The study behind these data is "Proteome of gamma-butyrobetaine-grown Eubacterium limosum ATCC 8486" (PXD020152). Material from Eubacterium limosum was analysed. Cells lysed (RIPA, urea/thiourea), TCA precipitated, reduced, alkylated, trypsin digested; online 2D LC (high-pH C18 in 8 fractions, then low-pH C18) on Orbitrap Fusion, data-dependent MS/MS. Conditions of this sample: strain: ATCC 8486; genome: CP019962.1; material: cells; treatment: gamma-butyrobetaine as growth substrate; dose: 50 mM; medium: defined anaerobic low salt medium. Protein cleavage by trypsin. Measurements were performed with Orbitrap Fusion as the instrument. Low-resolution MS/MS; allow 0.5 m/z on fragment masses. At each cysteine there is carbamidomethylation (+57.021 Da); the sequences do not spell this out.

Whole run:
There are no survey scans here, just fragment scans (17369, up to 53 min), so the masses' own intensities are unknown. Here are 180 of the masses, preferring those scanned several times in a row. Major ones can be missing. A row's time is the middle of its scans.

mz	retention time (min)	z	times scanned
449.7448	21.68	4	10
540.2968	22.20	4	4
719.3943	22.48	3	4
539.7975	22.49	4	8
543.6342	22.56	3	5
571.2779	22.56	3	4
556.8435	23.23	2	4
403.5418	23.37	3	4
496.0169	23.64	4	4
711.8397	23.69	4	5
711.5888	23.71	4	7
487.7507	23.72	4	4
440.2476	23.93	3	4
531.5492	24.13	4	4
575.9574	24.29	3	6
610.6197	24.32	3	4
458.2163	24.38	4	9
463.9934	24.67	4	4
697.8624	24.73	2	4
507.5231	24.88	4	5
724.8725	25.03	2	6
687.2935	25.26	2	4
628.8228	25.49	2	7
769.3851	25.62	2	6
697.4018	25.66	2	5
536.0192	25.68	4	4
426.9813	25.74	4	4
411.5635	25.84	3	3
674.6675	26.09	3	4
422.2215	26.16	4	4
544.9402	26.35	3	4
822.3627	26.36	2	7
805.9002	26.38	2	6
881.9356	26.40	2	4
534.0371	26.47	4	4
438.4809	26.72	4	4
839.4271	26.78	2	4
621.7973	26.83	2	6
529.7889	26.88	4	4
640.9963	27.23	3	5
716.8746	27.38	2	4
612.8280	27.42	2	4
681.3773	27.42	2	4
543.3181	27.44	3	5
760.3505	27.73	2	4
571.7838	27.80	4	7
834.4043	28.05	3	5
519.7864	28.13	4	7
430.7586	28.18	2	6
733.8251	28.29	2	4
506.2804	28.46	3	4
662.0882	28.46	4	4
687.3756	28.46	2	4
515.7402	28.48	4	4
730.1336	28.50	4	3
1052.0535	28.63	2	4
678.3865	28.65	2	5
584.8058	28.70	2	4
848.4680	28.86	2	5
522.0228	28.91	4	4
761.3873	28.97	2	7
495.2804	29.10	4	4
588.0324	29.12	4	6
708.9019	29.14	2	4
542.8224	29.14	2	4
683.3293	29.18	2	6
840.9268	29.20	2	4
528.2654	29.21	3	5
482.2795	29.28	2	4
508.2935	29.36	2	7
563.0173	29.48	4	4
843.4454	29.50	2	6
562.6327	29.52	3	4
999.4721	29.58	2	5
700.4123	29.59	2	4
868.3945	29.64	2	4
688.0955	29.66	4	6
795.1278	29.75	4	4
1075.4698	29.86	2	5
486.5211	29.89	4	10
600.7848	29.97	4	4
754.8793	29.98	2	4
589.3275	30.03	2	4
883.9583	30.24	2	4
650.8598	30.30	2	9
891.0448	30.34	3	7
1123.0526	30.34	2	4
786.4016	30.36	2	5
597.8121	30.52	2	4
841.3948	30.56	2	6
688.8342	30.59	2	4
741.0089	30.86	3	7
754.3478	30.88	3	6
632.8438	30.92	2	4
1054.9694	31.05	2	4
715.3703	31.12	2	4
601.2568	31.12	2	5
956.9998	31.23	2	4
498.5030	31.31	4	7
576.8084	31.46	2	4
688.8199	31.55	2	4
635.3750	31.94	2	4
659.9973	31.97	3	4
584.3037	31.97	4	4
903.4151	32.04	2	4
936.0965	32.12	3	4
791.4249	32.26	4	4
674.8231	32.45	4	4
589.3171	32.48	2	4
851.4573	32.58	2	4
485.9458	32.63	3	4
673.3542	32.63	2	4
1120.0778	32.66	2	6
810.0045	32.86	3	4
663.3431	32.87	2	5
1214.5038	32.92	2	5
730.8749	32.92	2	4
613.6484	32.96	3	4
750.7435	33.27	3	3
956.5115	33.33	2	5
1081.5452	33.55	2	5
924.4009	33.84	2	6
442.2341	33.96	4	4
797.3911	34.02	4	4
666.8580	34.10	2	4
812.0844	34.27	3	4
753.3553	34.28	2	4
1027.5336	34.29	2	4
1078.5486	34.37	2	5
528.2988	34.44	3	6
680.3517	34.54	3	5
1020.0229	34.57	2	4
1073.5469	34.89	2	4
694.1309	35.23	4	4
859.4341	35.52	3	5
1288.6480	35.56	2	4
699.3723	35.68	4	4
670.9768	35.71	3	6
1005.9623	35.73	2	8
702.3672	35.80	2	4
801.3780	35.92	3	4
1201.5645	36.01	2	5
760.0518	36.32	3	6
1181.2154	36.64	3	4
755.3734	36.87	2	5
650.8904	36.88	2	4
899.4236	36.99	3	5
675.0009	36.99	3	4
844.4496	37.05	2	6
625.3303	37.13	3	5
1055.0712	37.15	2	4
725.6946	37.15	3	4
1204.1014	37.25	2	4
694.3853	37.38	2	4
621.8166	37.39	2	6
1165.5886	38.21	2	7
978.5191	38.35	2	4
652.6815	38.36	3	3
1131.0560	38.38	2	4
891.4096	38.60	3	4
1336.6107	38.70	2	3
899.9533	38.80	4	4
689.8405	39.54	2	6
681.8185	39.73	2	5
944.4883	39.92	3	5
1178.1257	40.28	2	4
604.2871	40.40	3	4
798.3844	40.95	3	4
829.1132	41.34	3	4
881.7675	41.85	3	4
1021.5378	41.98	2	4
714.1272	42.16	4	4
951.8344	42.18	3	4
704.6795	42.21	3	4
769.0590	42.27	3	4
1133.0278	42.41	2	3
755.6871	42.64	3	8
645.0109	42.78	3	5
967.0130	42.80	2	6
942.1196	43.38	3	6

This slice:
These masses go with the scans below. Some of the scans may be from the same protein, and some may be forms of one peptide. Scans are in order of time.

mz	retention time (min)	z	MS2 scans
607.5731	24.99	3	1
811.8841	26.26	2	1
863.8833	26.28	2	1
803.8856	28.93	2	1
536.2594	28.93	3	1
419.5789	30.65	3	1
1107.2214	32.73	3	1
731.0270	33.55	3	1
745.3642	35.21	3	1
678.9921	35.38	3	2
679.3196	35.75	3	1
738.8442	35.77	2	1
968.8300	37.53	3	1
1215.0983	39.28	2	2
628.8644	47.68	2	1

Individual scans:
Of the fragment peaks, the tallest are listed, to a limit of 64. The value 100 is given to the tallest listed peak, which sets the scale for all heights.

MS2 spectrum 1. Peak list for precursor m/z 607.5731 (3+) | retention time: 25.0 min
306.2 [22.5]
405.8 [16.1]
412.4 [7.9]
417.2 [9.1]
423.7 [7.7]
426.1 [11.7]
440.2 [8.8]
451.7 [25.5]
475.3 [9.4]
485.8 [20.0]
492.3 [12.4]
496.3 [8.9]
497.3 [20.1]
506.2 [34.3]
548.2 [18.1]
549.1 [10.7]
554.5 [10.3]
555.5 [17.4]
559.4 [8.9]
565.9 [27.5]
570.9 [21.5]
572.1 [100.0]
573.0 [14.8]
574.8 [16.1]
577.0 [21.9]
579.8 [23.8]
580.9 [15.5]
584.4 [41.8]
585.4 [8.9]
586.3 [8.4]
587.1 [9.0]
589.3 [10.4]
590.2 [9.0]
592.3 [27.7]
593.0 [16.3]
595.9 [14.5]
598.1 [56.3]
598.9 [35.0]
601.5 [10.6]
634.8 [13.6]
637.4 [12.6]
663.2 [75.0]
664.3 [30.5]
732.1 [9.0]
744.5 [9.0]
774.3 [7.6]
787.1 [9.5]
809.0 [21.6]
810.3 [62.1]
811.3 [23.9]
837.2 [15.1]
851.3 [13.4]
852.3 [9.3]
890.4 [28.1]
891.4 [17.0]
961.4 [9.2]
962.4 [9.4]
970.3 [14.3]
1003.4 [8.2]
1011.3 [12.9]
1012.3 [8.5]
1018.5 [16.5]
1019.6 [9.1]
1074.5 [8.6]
Candidate sequences: no reliable match

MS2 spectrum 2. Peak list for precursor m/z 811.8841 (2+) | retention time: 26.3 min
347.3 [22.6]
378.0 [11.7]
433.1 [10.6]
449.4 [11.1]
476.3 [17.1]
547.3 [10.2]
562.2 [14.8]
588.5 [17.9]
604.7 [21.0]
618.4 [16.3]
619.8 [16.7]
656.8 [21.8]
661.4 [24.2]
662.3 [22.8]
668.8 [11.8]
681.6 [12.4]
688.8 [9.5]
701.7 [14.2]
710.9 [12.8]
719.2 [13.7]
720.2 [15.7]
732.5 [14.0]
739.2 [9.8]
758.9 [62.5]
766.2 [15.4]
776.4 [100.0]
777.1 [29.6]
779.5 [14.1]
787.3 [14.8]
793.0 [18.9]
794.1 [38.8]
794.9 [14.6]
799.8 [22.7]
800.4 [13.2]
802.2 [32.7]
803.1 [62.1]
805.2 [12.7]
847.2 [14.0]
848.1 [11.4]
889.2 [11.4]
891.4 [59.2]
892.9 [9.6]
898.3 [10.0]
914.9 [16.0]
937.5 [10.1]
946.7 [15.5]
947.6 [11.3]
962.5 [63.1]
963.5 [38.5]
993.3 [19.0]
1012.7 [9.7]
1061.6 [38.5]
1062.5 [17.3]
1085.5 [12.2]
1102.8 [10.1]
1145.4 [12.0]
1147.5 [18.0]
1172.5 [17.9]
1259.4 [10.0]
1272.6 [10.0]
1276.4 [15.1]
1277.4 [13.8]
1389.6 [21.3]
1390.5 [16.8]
Candidate sequences:
- AIDDM[Oxidation]VADGTAAEISK: 0.99
From: Amino acid ABC transporter substrate-binding protein (B2M23_01920, A0AAC9QRM3)
Marked peaks:
347.3 → y_3
476.3 → y_4
547.3 → y_5
618.4 → y_6
776.4 → y_8
891.4 → y_9
962.5 → y_10
1061.6 → y_11
562.2 → b_5
661.4 → b_6
732.5 → b_7
1147.5 → b_12
1276.4 → b_13
1389.6 → b_14
803.1 → p-H2O²⁺
963.5 → y_10 M+1
1062.5 → y_11 M+1
1277.4 → b_13 M+1
1390.5 → b_14 M+1

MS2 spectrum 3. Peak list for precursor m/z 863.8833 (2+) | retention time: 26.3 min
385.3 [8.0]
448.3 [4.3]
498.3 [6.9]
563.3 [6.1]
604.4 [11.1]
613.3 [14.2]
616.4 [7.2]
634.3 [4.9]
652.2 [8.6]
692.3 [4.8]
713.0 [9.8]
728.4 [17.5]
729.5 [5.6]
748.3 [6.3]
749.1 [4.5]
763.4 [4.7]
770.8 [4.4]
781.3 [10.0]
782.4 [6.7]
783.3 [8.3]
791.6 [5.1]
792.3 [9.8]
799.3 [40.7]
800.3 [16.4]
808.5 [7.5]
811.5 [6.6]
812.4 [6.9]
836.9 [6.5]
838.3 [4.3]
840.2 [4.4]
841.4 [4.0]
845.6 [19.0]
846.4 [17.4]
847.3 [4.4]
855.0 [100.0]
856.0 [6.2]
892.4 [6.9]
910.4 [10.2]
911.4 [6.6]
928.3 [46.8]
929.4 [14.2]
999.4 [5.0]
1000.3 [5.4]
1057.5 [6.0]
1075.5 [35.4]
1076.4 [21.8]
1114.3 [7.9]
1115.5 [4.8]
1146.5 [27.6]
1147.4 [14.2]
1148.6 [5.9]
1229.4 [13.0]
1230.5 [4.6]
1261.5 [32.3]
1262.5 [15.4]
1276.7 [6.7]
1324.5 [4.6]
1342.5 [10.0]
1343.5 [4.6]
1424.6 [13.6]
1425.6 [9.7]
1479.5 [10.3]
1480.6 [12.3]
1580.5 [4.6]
Candidate sequences:
- GSSAYDAFEADDIHTK: 0.99
From: Amino acid ABC transporter substrate-binding protein (B2M23_01920, A0AAC9QRM3)
Marked peaks:
385.3 → y_3
498.3 → y_4
613.3 → y_5
728.4 → y_6
928.3 → y_8
1075.5 → y_9
1146.5 → y_10
1261.5 → y_11
1424.6 → y_12
713.0 → y_12²⁺
748.3 → y_13²⁺
792.3 → y_14²⁺
652.2 → b_7
999.4 → b_10
1114.3 → b_11
1229.4 → b_12
1342.5 → b_13
1479.5 → b_14
1580.5 → b_15
781.3 → y_7-H2O
1057.5 → y_9-H2O
563.3 → b_6-H2O
634.3 → b_7-H2O
1324.5 → b_13-H2O
799.3 → y_7 or b_8
910.4 → y_8-H2O or b_9-H2O
855.0 → p-H2O²⁺
729.5 → y_6 M+1
929.4 → y_8 M+1
1076.4 → y_9 M+1
1115.5 → b_11 M+1
1147.4 → y_10 M+1
1230.5 → b_12 M+1
1262.5 → y_11 M+1
1343.5 → b_13 M+1
1425.6 → y_12 M+1

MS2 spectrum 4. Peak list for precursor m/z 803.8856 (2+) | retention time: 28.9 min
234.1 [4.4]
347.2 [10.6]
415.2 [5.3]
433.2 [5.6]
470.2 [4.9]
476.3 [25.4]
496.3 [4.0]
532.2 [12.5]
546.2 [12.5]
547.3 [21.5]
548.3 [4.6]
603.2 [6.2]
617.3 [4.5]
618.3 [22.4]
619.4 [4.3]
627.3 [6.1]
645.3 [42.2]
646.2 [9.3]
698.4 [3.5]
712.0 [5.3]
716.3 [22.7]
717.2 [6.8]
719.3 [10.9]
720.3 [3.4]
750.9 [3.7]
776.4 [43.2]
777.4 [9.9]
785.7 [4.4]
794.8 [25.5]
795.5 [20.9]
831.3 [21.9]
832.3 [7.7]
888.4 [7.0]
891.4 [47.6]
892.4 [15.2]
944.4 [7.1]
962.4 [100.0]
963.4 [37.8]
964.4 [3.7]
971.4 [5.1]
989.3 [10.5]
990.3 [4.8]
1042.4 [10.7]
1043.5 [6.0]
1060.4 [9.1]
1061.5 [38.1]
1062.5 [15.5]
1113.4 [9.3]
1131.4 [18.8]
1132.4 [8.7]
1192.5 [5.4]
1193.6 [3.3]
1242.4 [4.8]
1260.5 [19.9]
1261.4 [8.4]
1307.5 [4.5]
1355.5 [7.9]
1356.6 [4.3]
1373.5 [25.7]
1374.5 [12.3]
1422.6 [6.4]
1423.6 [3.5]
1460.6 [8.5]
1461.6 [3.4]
Relative to scan 2, this peptide measures about 16.00 Da lighter. Shared peaks include scan 2's y_3, y_4, y_5, y_6, y_8, y_9, y_10 and y_11. Moved by the same mass: scan 2's b_5 to 546.2, b_6 to 645.3, b_7 to 716.3, b_12 to 1131.4, b_13 to 1260.5.
Candidate sequences:
- AIDDMVADGTAAEISK: 0.99
From: Amino acid ABC transporter substrate-binding protein (B2M23_01920, A0AAC9QRM3)
Marked peaks:
234.1 → y_2
347.2 → y_3
476.3 → y_4
547.3 → y_5
618.3 → y_6
719.3 → y_7
776.4 → y_8
891.4 → y_9
962.4 → y_10
1061.5 → y_11
1192.5 → y_12
1307.5 → y_13
1422.6 → y_14
712.0 → y_14²⁺
415.2 → b_4
546.2 → b_5
645.3 → b_6
716.3 → b_7
831.3 → b_8
888.4 → b_9
989.3 → b_10
1060.4 → b_11
1131.4 → b_12
1260.5 → b_13
1373.5 → b_14
1460.6 → b_15
944.4 → y_10-H2O
627.3 → b_6-H2O
698.4 → b_7-H2O
971.4 → b_10-H2O
1042.4 → b_11-H2O
1113.4 → b_12-H2O
1242.4 → b_13-H2O
1355.5 → b_14-H2O
617.3 → a_6
794.8 → p-H2O²⁺
548.3 → y_5 M+1
619.4 → y_6 M+1
646.2 → b_6 M+1
717.2 → b_7 M+1
720.3 → y_7 M+1
777.4 → y_8 M+1
832.3 → b_8 M+1
892.4 → y_9 M+1
963.4 → y_10 M+1
990.3 → b_10 M+1
1062.5 → y_11 M+1
1132.4 → b_12 M+1
1193.6 → y_12 M+1
1261.4 → b_13 M+1
1374.5 → b_14 M+1
1423.6 → y_14 M+1
1461.6 → b_15 M+1

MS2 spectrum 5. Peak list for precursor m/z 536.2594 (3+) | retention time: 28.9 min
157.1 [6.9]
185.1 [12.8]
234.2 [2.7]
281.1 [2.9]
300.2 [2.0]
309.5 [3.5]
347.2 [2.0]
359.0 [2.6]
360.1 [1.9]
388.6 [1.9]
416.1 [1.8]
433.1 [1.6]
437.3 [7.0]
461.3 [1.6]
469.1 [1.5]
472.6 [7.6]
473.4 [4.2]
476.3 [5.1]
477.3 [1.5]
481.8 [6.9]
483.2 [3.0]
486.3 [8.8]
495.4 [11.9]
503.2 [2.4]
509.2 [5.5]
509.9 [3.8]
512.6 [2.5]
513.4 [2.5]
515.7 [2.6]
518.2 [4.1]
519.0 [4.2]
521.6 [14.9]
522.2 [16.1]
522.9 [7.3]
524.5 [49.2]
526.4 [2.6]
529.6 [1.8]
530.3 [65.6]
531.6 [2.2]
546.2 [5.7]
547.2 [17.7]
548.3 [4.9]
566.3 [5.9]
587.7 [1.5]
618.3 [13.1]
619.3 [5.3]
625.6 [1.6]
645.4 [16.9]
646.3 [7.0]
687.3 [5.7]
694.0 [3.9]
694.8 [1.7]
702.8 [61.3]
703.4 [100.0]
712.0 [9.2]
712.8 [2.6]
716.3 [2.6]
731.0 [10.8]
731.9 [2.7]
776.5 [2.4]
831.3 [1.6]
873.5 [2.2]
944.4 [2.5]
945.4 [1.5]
Same neutral mass as scan 4, at another charge and at about the same time. Shared peaks include that scan's b_8, y_2, y_3, y_4, y_5, y_6, y_8 and y_14²⁺.
Candidate sequences:
- AIDDMVADGTAAEISK: 0.99
From: Amino acid ABC transporter substrate-binding protein (B2M23_01920, A0AAC9QRM3)
Marked peaks:
234.2 → y_2
347.2 → y_3
476.3 → y_4
547.2 → y_5
618.3 → y_6
776.5 → y_8
481.8 → y_10²⁺
712.0 → y_14²⁺
185.1 → b_2
546.2 → b_5
716.3 → b_7
831.3 → b_8
495.4 → b_10²⁺
566.3 → b_12²⁺
687.3 → b_14²⁺
731.0 → b_15²⁺
944.4 → y_10-H2O
702.8 → y_14-H2O²⁺
486.3 → b_10-H2O²⁺
521.6 → b_11-H2O²⁺
157.1 → a_2
518.2 → a_5
645.4 → b_6 or y_13-H2O²⁺
477.3 → y_4 M+1
548.3 → y_5 M+1
619.3 → y_6 M+1
945.4 → y_10-H2O M+1

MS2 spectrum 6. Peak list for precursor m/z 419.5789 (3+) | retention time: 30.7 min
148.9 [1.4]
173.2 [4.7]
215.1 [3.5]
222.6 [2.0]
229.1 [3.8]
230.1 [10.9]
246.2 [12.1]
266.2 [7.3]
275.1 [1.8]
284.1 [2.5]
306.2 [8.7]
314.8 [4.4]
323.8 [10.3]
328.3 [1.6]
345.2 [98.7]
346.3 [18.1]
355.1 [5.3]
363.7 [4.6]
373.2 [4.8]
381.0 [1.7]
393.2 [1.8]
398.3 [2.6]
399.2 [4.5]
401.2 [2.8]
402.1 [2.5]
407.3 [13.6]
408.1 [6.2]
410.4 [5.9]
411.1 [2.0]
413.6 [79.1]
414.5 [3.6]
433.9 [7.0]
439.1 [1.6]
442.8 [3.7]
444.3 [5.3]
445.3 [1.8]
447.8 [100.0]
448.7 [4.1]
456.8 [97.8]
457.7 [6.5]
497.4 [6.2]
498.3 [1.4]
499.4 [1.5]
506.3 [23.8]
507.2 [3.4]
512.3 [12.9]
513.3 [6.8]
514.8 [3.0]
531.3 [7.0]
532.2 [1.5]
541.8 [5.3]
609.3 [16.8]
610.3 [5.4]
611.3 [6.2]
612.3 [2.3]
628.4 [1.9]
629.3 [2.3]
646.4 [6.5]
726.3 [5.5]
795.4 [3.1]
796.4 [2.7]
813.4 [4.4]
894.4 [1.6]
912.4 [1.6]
Candidate sequences:
- IDAVIVDSVVAR: 0.99
From: Amino acid ABC transporter substrate-binding protein (B2M23_01920, A0AAC9QRM3)
Marked peaks:
246.2 → y_2
345.2 → y_3
444.3 → y_4
222.6 → y_4²⁺
531.3 → y_5
646.4 → y_6
323.8 → y_6²⁺
373.2 → y_7²⁺
514.8 → y_10²⁺
399.2 → b_4
512.3 → b_5
611.3 → b_6
306.2 → b_6²⁺
726.3 → b_7
363.7 → b_7²⁺
813.4 → b_8
407.3 → b_8²⁺
456.8 → b_9²⁺
541.8 → b_11²⁺
629.3 → y_6-NH3
795.4 → b_8-H2O
447.8 → b_9-H2O²⁺
413.6 → p-H2O³⁺
445.3 → y_4 M+1
532.2 → y_5 M+1
612.3 → b_6 M+1

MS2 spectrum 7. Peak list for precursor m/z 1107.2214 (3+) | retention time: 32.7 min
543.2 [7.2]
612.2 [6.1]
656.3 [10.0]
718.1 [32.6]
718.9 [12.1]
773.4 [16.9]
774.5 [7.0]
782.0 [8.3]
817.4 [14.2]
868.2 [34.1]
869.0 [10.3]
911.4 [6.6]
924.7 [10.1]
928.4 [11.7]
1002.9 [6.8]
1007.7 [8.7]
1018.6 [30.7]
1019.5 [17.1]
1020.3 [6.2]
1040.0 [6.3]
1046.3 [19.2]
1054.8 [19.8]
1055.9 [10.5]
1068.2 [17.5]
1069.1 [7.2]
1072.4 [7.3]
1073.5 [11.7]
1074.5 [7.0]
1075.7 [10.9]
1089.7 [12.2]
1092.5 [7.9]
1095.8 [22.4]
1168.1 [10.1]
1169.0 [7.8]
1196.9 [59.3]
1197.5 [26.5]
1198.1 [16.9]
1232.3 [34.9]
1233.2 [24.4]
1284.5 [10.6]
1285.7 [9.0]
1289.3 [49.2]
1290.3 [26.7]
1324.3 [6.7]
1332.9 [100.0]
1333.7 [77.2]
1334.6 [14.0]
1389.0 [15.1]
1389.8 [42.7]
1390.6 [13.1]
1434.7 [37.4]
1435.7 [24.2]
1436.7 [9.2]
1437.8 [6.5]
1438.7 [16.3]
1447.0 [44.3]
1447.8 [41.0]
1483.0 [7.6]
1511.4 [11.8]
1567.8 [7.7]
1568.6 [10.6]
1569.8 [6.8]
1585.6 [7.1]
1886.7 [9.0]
Candidate sequences:
- LADGADLSNAGEAVSTITAQPTYGGYHTIALNK: 0.99
From: Peptidase C1A papain C-terminal domain-containing protein (B2M23_13730, A0AAC9QVJ9)
Marked peaks:
1073.5 → y_10
1434.7 → y_13
718.1 → y_13²⁺
782.0 → y_14²⁺
817.4 → y_15²⁺
868.2 → y_16²⁺
924.7 → y_17²⁺
1018.6 → y_19²⁺
1068.2 → y_20²⁺
1168.1 → y_22²⁺
1196.9 → y_23²⁺
1232.3 → y_24²⁺
1289.3 → y_25²⁺
1332.9 → y_26²⁺
1447.0 → y_28²⁺
1007.7 → y_30³⁺
1568.6 → y_31²⁺
543.2 → b_6
656.3 → b_7
928.4 → b_10
1284.5 → b_14
1585.6 → b_17
911.4 → b_10-NH3
1567.8 → b_17-H2O
1074.5 → y_10 M+1
1285.7 → b_14 M+1
1435.7 → y_13 M+1

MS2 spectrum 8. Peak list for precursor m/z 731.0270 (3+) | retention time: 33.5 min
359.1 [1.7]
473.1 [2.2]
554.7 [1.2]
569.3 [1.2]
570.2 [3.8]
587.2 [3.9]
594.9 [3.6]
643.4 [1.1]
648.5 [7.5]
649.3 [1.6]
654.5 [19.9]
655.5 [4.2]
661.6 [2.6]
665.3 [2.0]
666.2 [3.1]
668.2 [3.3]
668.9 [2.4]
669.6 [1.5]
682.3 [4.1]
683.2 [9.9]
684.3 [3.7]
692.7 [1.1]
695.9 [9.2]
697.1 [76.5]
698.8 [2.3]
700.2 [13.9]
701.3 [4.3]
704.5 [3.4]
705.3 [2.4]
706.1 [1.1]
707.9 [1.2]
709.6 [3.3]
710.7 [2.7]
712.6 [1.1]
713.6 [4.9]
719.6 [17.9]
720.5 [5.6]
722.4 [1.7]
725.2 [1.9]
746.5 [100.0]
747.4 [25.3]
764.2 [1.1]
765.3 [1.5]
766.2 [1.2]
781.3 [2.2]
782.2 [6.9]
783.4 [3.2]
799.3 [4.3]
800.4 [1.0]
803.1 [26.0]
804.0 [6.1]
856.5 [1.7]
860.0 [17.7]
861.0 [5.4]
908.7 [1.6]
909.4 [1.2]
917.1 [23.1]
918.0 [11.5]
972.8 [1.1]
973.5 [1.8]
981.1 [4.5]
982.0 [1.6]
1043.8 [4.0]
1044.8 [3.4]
Candidate sequences:
- DDQNNIVGFDVDLATEAAKR: 0.90
From: Amino acid ABC transporter substrate-binding protein (B2M23_01920, A0AAC9QRM3)
Marked peaks:
594.9 → y_11²⁺
697.1 → y_13²⁺
803.1 → y_15²⁺
860.0 → y_16²⁺
917.1 → y_17²⁺
981.1 → y_18²⁺
654.5 → y_18³⁺
473.1 → b_4
587.2 → b_5
700.2 → b_6
799.3 → b_7
570.2 → b_5-NH3
682.3 → b_6-H2O
683.2 → b_6-NH3
781.3 → b_7-H2O
746.5 → y_7 or y_14²⁺
684.3 → b_6-NH3 M+1
701.3 → b_6 M+1
800.4 → b_7 M+1

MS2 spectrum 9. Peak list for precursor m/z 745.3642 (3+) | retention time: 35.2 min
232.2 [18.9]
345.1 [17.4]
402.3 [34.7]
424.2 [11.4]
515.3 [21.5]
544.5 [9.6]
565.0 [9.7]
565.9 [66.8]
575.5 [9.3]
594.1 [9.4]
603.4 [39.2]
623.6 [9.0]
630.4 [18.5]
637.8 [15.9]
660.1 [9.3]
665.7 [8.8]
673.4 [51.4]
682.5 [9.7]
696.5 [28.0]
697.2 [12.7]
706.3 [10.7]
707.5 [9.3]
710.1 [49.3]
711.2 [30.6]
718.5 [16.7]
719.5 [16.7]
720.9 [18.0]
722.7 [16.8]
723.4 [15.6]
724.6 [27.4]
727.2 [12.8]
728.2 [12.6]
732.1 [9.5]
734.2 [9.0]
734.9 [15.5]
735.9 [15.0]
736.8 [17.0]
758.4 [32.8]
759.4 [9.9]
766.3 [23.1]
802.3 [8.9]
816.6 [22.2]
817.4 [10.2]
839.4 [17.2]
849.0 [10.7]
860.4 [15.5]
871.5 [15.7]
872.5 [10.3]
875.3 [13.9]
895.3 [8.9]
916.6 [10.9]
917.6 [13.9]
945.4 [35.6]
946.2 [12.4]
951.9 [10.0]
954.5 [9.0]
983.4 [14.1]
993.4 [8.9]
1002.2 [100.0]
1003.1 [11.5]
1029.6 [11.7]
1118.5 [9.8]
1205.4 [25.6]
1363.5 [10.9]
Candidate sequences:
- VAGMN[Deamidated]EYPENVSALQDLGIGR: 0.85
- another sequence or form: 0.15
From: Amino acid ABC transporter substrate-binding protein (B2M23_01920, A0AAC9QRM3)
Marked peaks:
232.2 → y_2
345.1 → y_3
402.3 → y_4
515.3 → y_5
630.4 → y_6
758.4 → y_7
871.5 → y_8
1029.6 → y_10
565.0 → y_11²⁺
734.9 → y_14²⁺
816.6 → y_15²⁺
766.3 → b_7
1205.4 → b_11
603.4 → b_11²⁺
1363.5 → b_13
682.5 → b_13²⁺
860.4 → b_16²⁺
945.4 → b_18²⁺
1002.2 → b_19²⁺
637.8 → b_12-H2O²⁺
673.4 → b_13-H2O²⁺
759.4 → y_7 M+1
872.5 → y_8 M+1

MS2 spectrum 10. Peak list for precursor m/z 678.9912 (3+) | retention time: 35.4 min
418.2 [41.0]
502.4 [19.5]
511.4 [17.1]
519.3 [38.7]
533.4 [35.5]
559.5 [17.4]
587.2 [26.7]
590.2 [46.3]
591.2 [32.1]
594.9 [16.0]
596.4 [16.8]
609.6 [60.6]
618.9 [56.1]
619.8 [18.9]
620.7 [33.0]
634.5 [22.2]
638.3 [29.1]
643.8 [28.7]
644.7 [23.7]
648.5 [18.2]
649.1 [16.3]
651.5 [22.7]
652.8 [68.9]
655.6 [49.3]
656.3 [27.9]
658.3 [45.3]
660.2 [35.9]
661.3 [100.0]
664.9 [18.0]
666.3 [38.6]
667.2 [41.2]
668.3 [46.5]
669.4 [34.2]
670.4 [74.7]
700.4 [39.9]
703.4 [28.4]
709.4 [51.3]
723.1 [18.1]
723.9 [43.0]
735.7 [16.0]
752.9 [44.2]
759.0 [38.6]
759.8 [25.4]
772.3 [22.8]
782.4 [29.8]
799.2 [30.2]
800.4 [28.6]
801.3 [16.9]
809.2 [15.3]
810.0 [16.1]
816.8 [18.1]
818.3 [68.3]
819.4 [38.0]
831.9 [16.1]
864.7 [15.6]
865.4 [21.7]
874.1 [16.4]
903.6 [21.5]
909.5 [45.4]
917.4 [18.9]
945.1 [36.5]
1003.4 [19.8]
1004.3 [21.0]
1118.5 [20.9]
Against scan 8, this peptide measures about 156.11 Da lighter. Shared peaks include scan 8's b_5, b_6 and b_7. Moved by the same mass, divided by the ion's charge: that scan's y_13²⁺ to 618.9 (y_12²⁺ here).
Candidate sequences:
- DDQNNIVGFDVDLATEAAK: 0.99
From: Amino acid ABC transporter substrate-binding protein (B2M23_01920, A0AAC9QRM3)
Marked peaks:
418.2 → y_4
519.3 → y_5
703.4 → y_7
818.3 → y_8
917.4 → y_9
618.9 → y_12²⁺
668.3 → y_13²⁺
587.2 → b_5
700.4 → b_6
799.2 → b_7
1003.4 → b_9
1118.5 → b_10
609.6 → b_11²⁺
667.2 → b_12²⁺
759.0 → b_14²⁺
874.1 → b_16²⁺
909.5 → b_17²⁺
945.1 → b_18²⁺
590.2 → y_6 or y_11²⁺
782.4 → b_7-NH3 or y_15²⁺
819.4 → y_8 M+1

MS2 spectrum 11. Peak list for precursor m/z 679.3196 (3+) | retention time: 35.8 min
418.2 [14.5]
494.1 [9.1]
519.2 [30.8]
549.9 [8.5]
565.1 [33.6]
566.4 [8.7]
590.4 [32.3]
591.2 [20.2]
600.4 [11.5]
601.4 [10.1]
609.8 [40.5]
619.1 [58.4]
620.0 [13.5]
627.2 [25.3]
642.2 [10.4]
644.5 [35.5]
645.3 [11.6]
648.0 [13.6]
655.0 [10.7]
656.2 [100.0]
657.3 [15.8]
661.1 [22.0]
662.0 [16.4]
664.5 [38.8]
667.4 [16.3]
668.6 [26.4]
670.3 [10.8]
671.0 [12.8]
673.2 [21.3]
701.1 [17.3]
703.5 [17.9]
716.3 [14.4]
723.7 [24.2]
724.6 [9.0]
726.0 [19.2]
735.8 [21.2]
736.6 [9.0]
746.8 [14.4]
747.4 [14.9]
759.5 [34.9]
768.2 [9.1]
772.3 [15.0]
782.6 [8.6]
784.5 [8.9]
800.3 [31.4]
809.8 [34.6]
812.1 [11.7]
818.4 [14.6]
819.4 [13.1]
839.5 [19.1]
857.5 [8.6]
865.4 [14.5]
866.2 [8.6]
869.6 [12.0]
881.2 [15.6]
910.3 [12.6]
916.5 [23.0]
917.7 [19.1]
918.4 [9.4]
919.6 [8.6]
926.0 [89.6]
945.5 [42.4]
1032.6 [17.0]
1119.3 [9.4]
Candidate sequences:
- DDQN[Deamidated]NIVGFDVDLATEAAK: 0.45
- DDQNN[Deamidated]IVGFDVDLATEAAK: 0.40
- DDQ[Deamidated]NNIVGFDVDLATEAAK: 0.10
From: Amino acid ABC transporter substrate-binding protein (B2M23_01920, A0AAC9QRM3)
Marked peaks under the best match:
418.2 → y_4
519.2 → y_5
703.5 → y_7
818.4 → y_8
1032.6 → y_10
619.1 → y_12²⁺
668.6 → y_13²⁺
800.3 → b_7
857.5 → b_8
609.8 → b_11²⁺
667.4 → b_12²⁺
759.5 → b_14²⁺
809.8 → b_15²⁺
945.5 → b_18²⁺
590.4 → y_6 or y_11²⁺
839.5 → y_16²⁺ or b_8-H2O

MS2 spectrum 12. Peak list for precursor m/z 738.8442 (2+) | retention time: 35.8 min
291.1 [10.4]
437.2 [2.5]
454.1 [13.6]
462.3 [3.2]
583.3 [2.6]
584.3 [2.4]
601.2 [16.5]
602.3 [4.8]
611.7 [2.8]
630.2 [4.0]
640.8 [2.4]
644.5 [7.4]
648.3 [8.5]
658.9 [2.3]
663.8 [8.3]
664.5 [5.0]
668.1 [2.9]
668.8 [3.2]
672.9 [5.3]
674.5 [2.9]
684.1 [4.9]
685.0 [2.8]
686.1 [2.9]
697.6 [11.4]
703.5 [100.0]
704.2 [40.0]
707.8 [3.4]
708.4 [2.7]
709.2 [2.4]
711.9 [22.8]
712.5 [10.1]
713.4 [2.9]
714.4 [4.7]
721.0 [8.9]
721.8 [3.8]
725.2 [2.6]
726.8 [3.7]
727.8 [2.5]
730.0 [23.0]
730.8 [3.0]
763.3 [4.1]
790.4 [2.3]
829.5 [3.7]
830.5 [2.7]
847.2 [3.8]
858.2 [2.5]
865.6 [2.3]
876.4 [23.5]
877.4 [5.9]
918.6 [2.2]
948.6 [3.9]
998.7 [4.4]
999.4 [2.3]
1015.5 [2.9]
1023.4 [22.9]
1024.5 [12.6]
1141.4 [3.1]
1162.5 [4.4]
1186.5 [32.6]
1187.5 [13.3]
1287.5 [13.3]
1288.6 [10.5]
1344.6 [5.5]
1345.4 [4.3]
Candidate sequences:
- KWFGEDIFYTGN: 0.99
From: Amino acid ABC transporter substrate-binding protein (B2M23_01920, A0AAC9QRM3)
Marked peaks:
291.1 → y_3
454.1 → y_4
601.2 → y_5
714.4 → y_6
829.5 → y_7
1015.5 → y_9
1162.5 → y_10
462.3 → b_3
648.3 → b_5
763.3 → b_6
876.4 → b_7
1023.4 → b_8
1186.5 → b_9
1287.5 → b_10
1344.6 → b_11
583.3 → y_5-H2O
630.2 → b_5-H2O
663.8 → b_11-H2O²⁺
730.0 → p-H2O²⁺
602.3 → y_5 M+1
877.4 → b_7 M+1
1024.5 → b_8 M+1
1187.5 → b_9 M+1
1288.6 → b_10 M+1
1345.4 → b_11 M+1

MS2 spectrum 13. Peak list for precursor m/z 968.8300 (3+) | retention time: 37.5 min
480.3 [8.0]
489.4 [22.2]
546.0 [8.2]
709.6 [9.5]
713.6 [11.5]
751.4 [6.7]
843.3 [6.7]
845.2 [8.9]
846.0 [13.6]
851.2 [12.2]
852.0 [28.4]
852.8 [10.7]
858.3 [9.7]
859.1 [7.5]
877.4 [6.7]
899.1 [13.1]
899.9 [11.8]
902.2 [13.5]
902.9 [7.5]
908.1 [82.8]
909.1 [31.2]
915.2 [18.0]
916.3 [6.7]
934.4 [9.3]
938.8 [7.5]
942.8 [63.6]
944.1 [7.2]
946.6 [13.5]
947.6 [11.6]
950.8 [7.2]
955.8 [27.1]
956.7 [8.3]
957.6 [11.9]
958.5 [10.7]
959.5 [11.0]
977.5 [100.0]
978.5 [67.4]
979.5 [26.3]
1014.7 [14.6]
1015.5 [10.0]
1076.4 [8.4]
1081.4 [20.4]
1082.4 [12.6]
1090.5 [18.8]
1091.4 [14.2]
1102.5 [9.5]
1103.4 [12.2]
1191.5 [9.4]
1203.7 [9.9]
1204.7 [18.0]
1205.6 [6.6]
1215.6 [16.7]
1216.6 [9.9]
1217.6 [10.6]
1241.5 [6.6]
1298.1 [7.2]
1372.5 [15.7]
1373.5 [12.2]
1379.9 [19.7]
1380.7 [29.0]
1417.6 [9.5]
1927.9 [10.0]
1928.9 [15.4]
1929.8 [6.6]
Candidate sequences:
- VLVSEDGSTTLIDNQELLPEGTIFDAK: 0.90
From: Peptidase C1A papain C-terminal domain-containing protein (B2M23_13730, A0AAC9QVJ9)
Marked peaks:
480.3 → y_4
751.4 → y_7
977.5 → y_9
489.4 → y_9²⁺
1090.5 → y_10
546.0 → y_10²⁺
1203.7 → y_11
902.2 → y_16²⁺
1103.4 → y_20²⁺
1102.5 → b_11
1215.6 → b_12
851.2 → b_16²⁺
908.1 → b_17²⁺
1927.9 → b_18
1379.9 → b_26²⁺
959.5 → y_9-H2O
899.1 → b_17-H2O²⁺
978.5 → y_9 M+1
1091.4 → y_10 M+1
1216.6 → b_12 M+1

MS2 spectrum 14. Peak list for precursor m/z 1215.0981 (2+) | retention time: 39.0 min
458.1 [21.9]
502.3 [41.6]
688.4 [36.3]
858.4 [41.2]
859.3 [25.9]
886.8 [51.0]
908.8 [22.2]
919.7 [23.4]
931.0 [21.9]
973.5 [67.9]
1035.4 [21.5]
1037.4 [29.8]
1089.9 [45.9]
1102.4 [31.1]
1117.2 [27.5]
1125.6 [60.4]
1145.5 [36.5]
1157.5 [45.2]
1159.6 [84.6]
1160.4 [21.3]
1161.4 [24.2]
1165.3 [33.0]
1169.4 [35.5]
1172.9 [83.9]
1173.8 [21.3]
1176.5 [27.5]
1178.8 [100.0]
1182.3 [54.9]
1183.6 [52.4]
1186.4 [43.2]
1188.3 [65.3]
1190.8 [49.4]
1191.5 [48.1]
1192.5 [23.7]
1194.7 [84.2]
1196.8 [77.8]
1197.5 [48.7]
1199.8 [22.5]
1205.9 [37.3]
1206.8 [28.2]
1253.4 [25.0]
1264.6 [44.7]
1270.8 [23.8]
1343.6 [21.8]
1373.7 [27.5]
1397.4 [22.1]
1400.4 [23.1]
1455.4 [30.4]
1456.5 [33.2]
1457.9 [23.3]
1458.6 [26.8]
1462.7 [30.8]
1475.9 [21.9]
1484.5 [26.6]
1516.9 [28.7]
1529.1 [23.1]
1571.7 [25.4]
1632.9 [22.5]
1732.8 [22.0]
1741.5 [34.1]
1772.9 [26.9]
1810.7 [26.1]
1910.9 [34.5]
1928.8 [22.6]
Candidate sequences:
- ELELDSGNIDAIWN[Deamidated]GLSVTPER: 0.90
From: Amino acid ABC transporter substrate-binding protein (B2M23_01920, A0AAC9QRM3)
Marked peaks:
502.3 → y_4
688.4 → y_6
973.5 → y_9
1159.6 → y_10
1343.6 → y_12
1157.5 → b_11
1270.8 → b_12
1571.7 → b_14
1910.9 → b_18-NH3
858.4 → b_8 or y_8
1205.9 → p-H2O²⁺

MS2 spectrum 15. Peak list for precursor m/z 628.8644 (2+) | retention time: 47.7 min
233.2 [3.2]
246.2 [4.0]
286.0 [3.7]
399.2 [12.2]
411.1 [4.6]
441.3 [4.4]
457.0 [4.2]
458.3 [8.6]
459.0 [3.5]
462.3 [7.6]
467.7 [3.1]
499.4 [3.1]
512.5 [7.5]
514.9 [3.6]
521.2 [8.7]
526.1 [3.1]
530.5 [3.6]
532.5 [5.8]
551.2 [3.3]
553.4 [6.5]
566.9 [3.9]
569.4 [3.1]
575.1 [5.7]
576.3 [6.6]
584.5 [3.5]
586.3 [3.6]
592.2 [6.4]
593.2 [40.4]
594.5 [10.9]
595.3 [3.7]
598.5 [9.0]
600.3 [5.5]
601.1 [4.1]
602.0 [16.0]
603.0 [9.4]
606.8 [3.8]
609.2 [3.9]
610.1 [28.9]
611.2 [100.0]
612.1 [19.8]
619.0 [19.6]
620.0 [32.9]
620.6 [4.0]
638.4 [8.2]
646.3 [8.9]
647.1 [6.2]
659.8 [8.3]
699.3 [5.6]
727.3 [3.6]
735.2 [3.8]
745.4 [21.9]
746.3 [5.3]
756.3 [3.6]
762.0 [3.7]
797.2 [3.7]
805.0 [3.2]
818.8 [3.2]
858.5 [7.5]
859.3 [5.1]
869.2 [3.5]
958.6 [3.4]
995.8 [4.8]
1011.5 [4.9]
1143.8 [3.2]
Same neutral mass as scan 6, in a different charge state, but 17 min later. Shared peaks include that scan's b_4, b_6, y_2, y_6 and y_10²⁺.
Candidate sequences:
- IDAVIVDSVVAR: 0.99
From: Amino acid ABC transporter substrate-binding protein (B2M23_01920, A0AAC9QRM3)
Marked peaks:
246.2 → y_2
646.3 → y_6
745.4 → y_7
858.5 → y_8
514.9 → y_10²⁺
1143.8 → y_11
399.2 → b_4
611.2 → b_6
727.3 → y_7-H2O
593.2 → b_6-H2O
620.0 → p-H2O²⁺
612.1 → b_6 M+1
746.3 → y_7 M+1
859.3 → y_8 M+1

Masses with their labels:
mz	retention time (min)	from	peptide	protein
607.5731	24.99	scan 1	no label	-
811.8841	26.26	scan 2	AIDDM[Oxidation]VADGTAAEISK	Amino acid ABC transporter substrate-binding protein (A0AAC9QRM3)
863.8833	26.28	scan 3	GSSAYDAFEADDIHTK	Amino acid ABC transporter substrate-binding protein (A0AAC9QRM3)
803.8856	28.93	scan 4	AIDDMVADGTAAEISK	Amino acid ABC transporter substrate-binding protein (A0AAC9QRM3)
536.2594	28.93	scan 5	AIDDMVADGTAAEISK	Amino acid ABC transporter substrate-binding protein (A0AAC9QRM3)
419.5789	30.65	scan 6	IDAVIVDSVVAR	Amino acid ABC transporter substrate-binding protein (A0AAC9QRM3)
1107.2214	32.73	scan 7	LADGADLSNAGEAVSTITAQPTYGGYHTIALNK	Peptidase C1A papain C-terminal domain-containing protein (A0AAC9QVJ9)
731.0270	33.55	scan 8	DDQNNIVGFDVDLATEAAKR	Amino acid ABC transporter substrate-binding protein (A0AAC9QRM3)
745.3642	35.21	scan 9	VAGMN[Deamidated]EYPENVSALQDLGIGR	Amino acid ABC transporter substrate-binding protein (A0AAC9QRM3)
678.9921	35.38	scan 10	DDQNNIVGFDVDLATEAAK	Amino acid ABC transporter substrate-binding protein (A0AAC9QRM3)
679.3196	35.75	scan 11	DDQN[Deamidated]NIVGFDVDLATEAAK (site uncertain)	Amino acid ABC transporter substrate-binding protein (A0AAC9QRM3)
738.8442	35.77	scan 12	KWFGEDIFYTGN	Amino acid ABC transporter substrate-binding protein (A0AAC9QRM3)
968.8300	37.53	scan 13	VLVSEDGSTTLIDNQELLPEGTIFDAK	Peptidase C1A papain C-terminal domain-containing protein (A0AAC9QVJ9)
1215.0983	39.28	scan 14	ELELDSGNIDAIWN[Deamidated]GLSVTPER	Amino acid ABC transporter substrate-binding protein (A0AAC9QRM3)
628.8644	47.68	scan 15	IDAVIVDSVVAR	Amino acid ABC transporter substrate-binding protein (A0AAC9QRM3)

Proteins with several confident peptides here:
- Scans 2, 3, 4, 5, 6, 8, 9, 10, 11, 12, 14 and 15: 8 peptides of Amino acid ABC transporter substrate-binding protein (B2M23_01920, A0AAC9QRM3). These scans cover residues 59-78, 94-115, 156-204 and 244-271 of its 271 residues.
- Scans 7 and 13: 2 peptides of Peptidase C1A papain C-terminal domain-containing protein (B2M23_13730, A0AAC9QVJ9). These scans cover residues 440-472 and 664-690 of its 872 residues.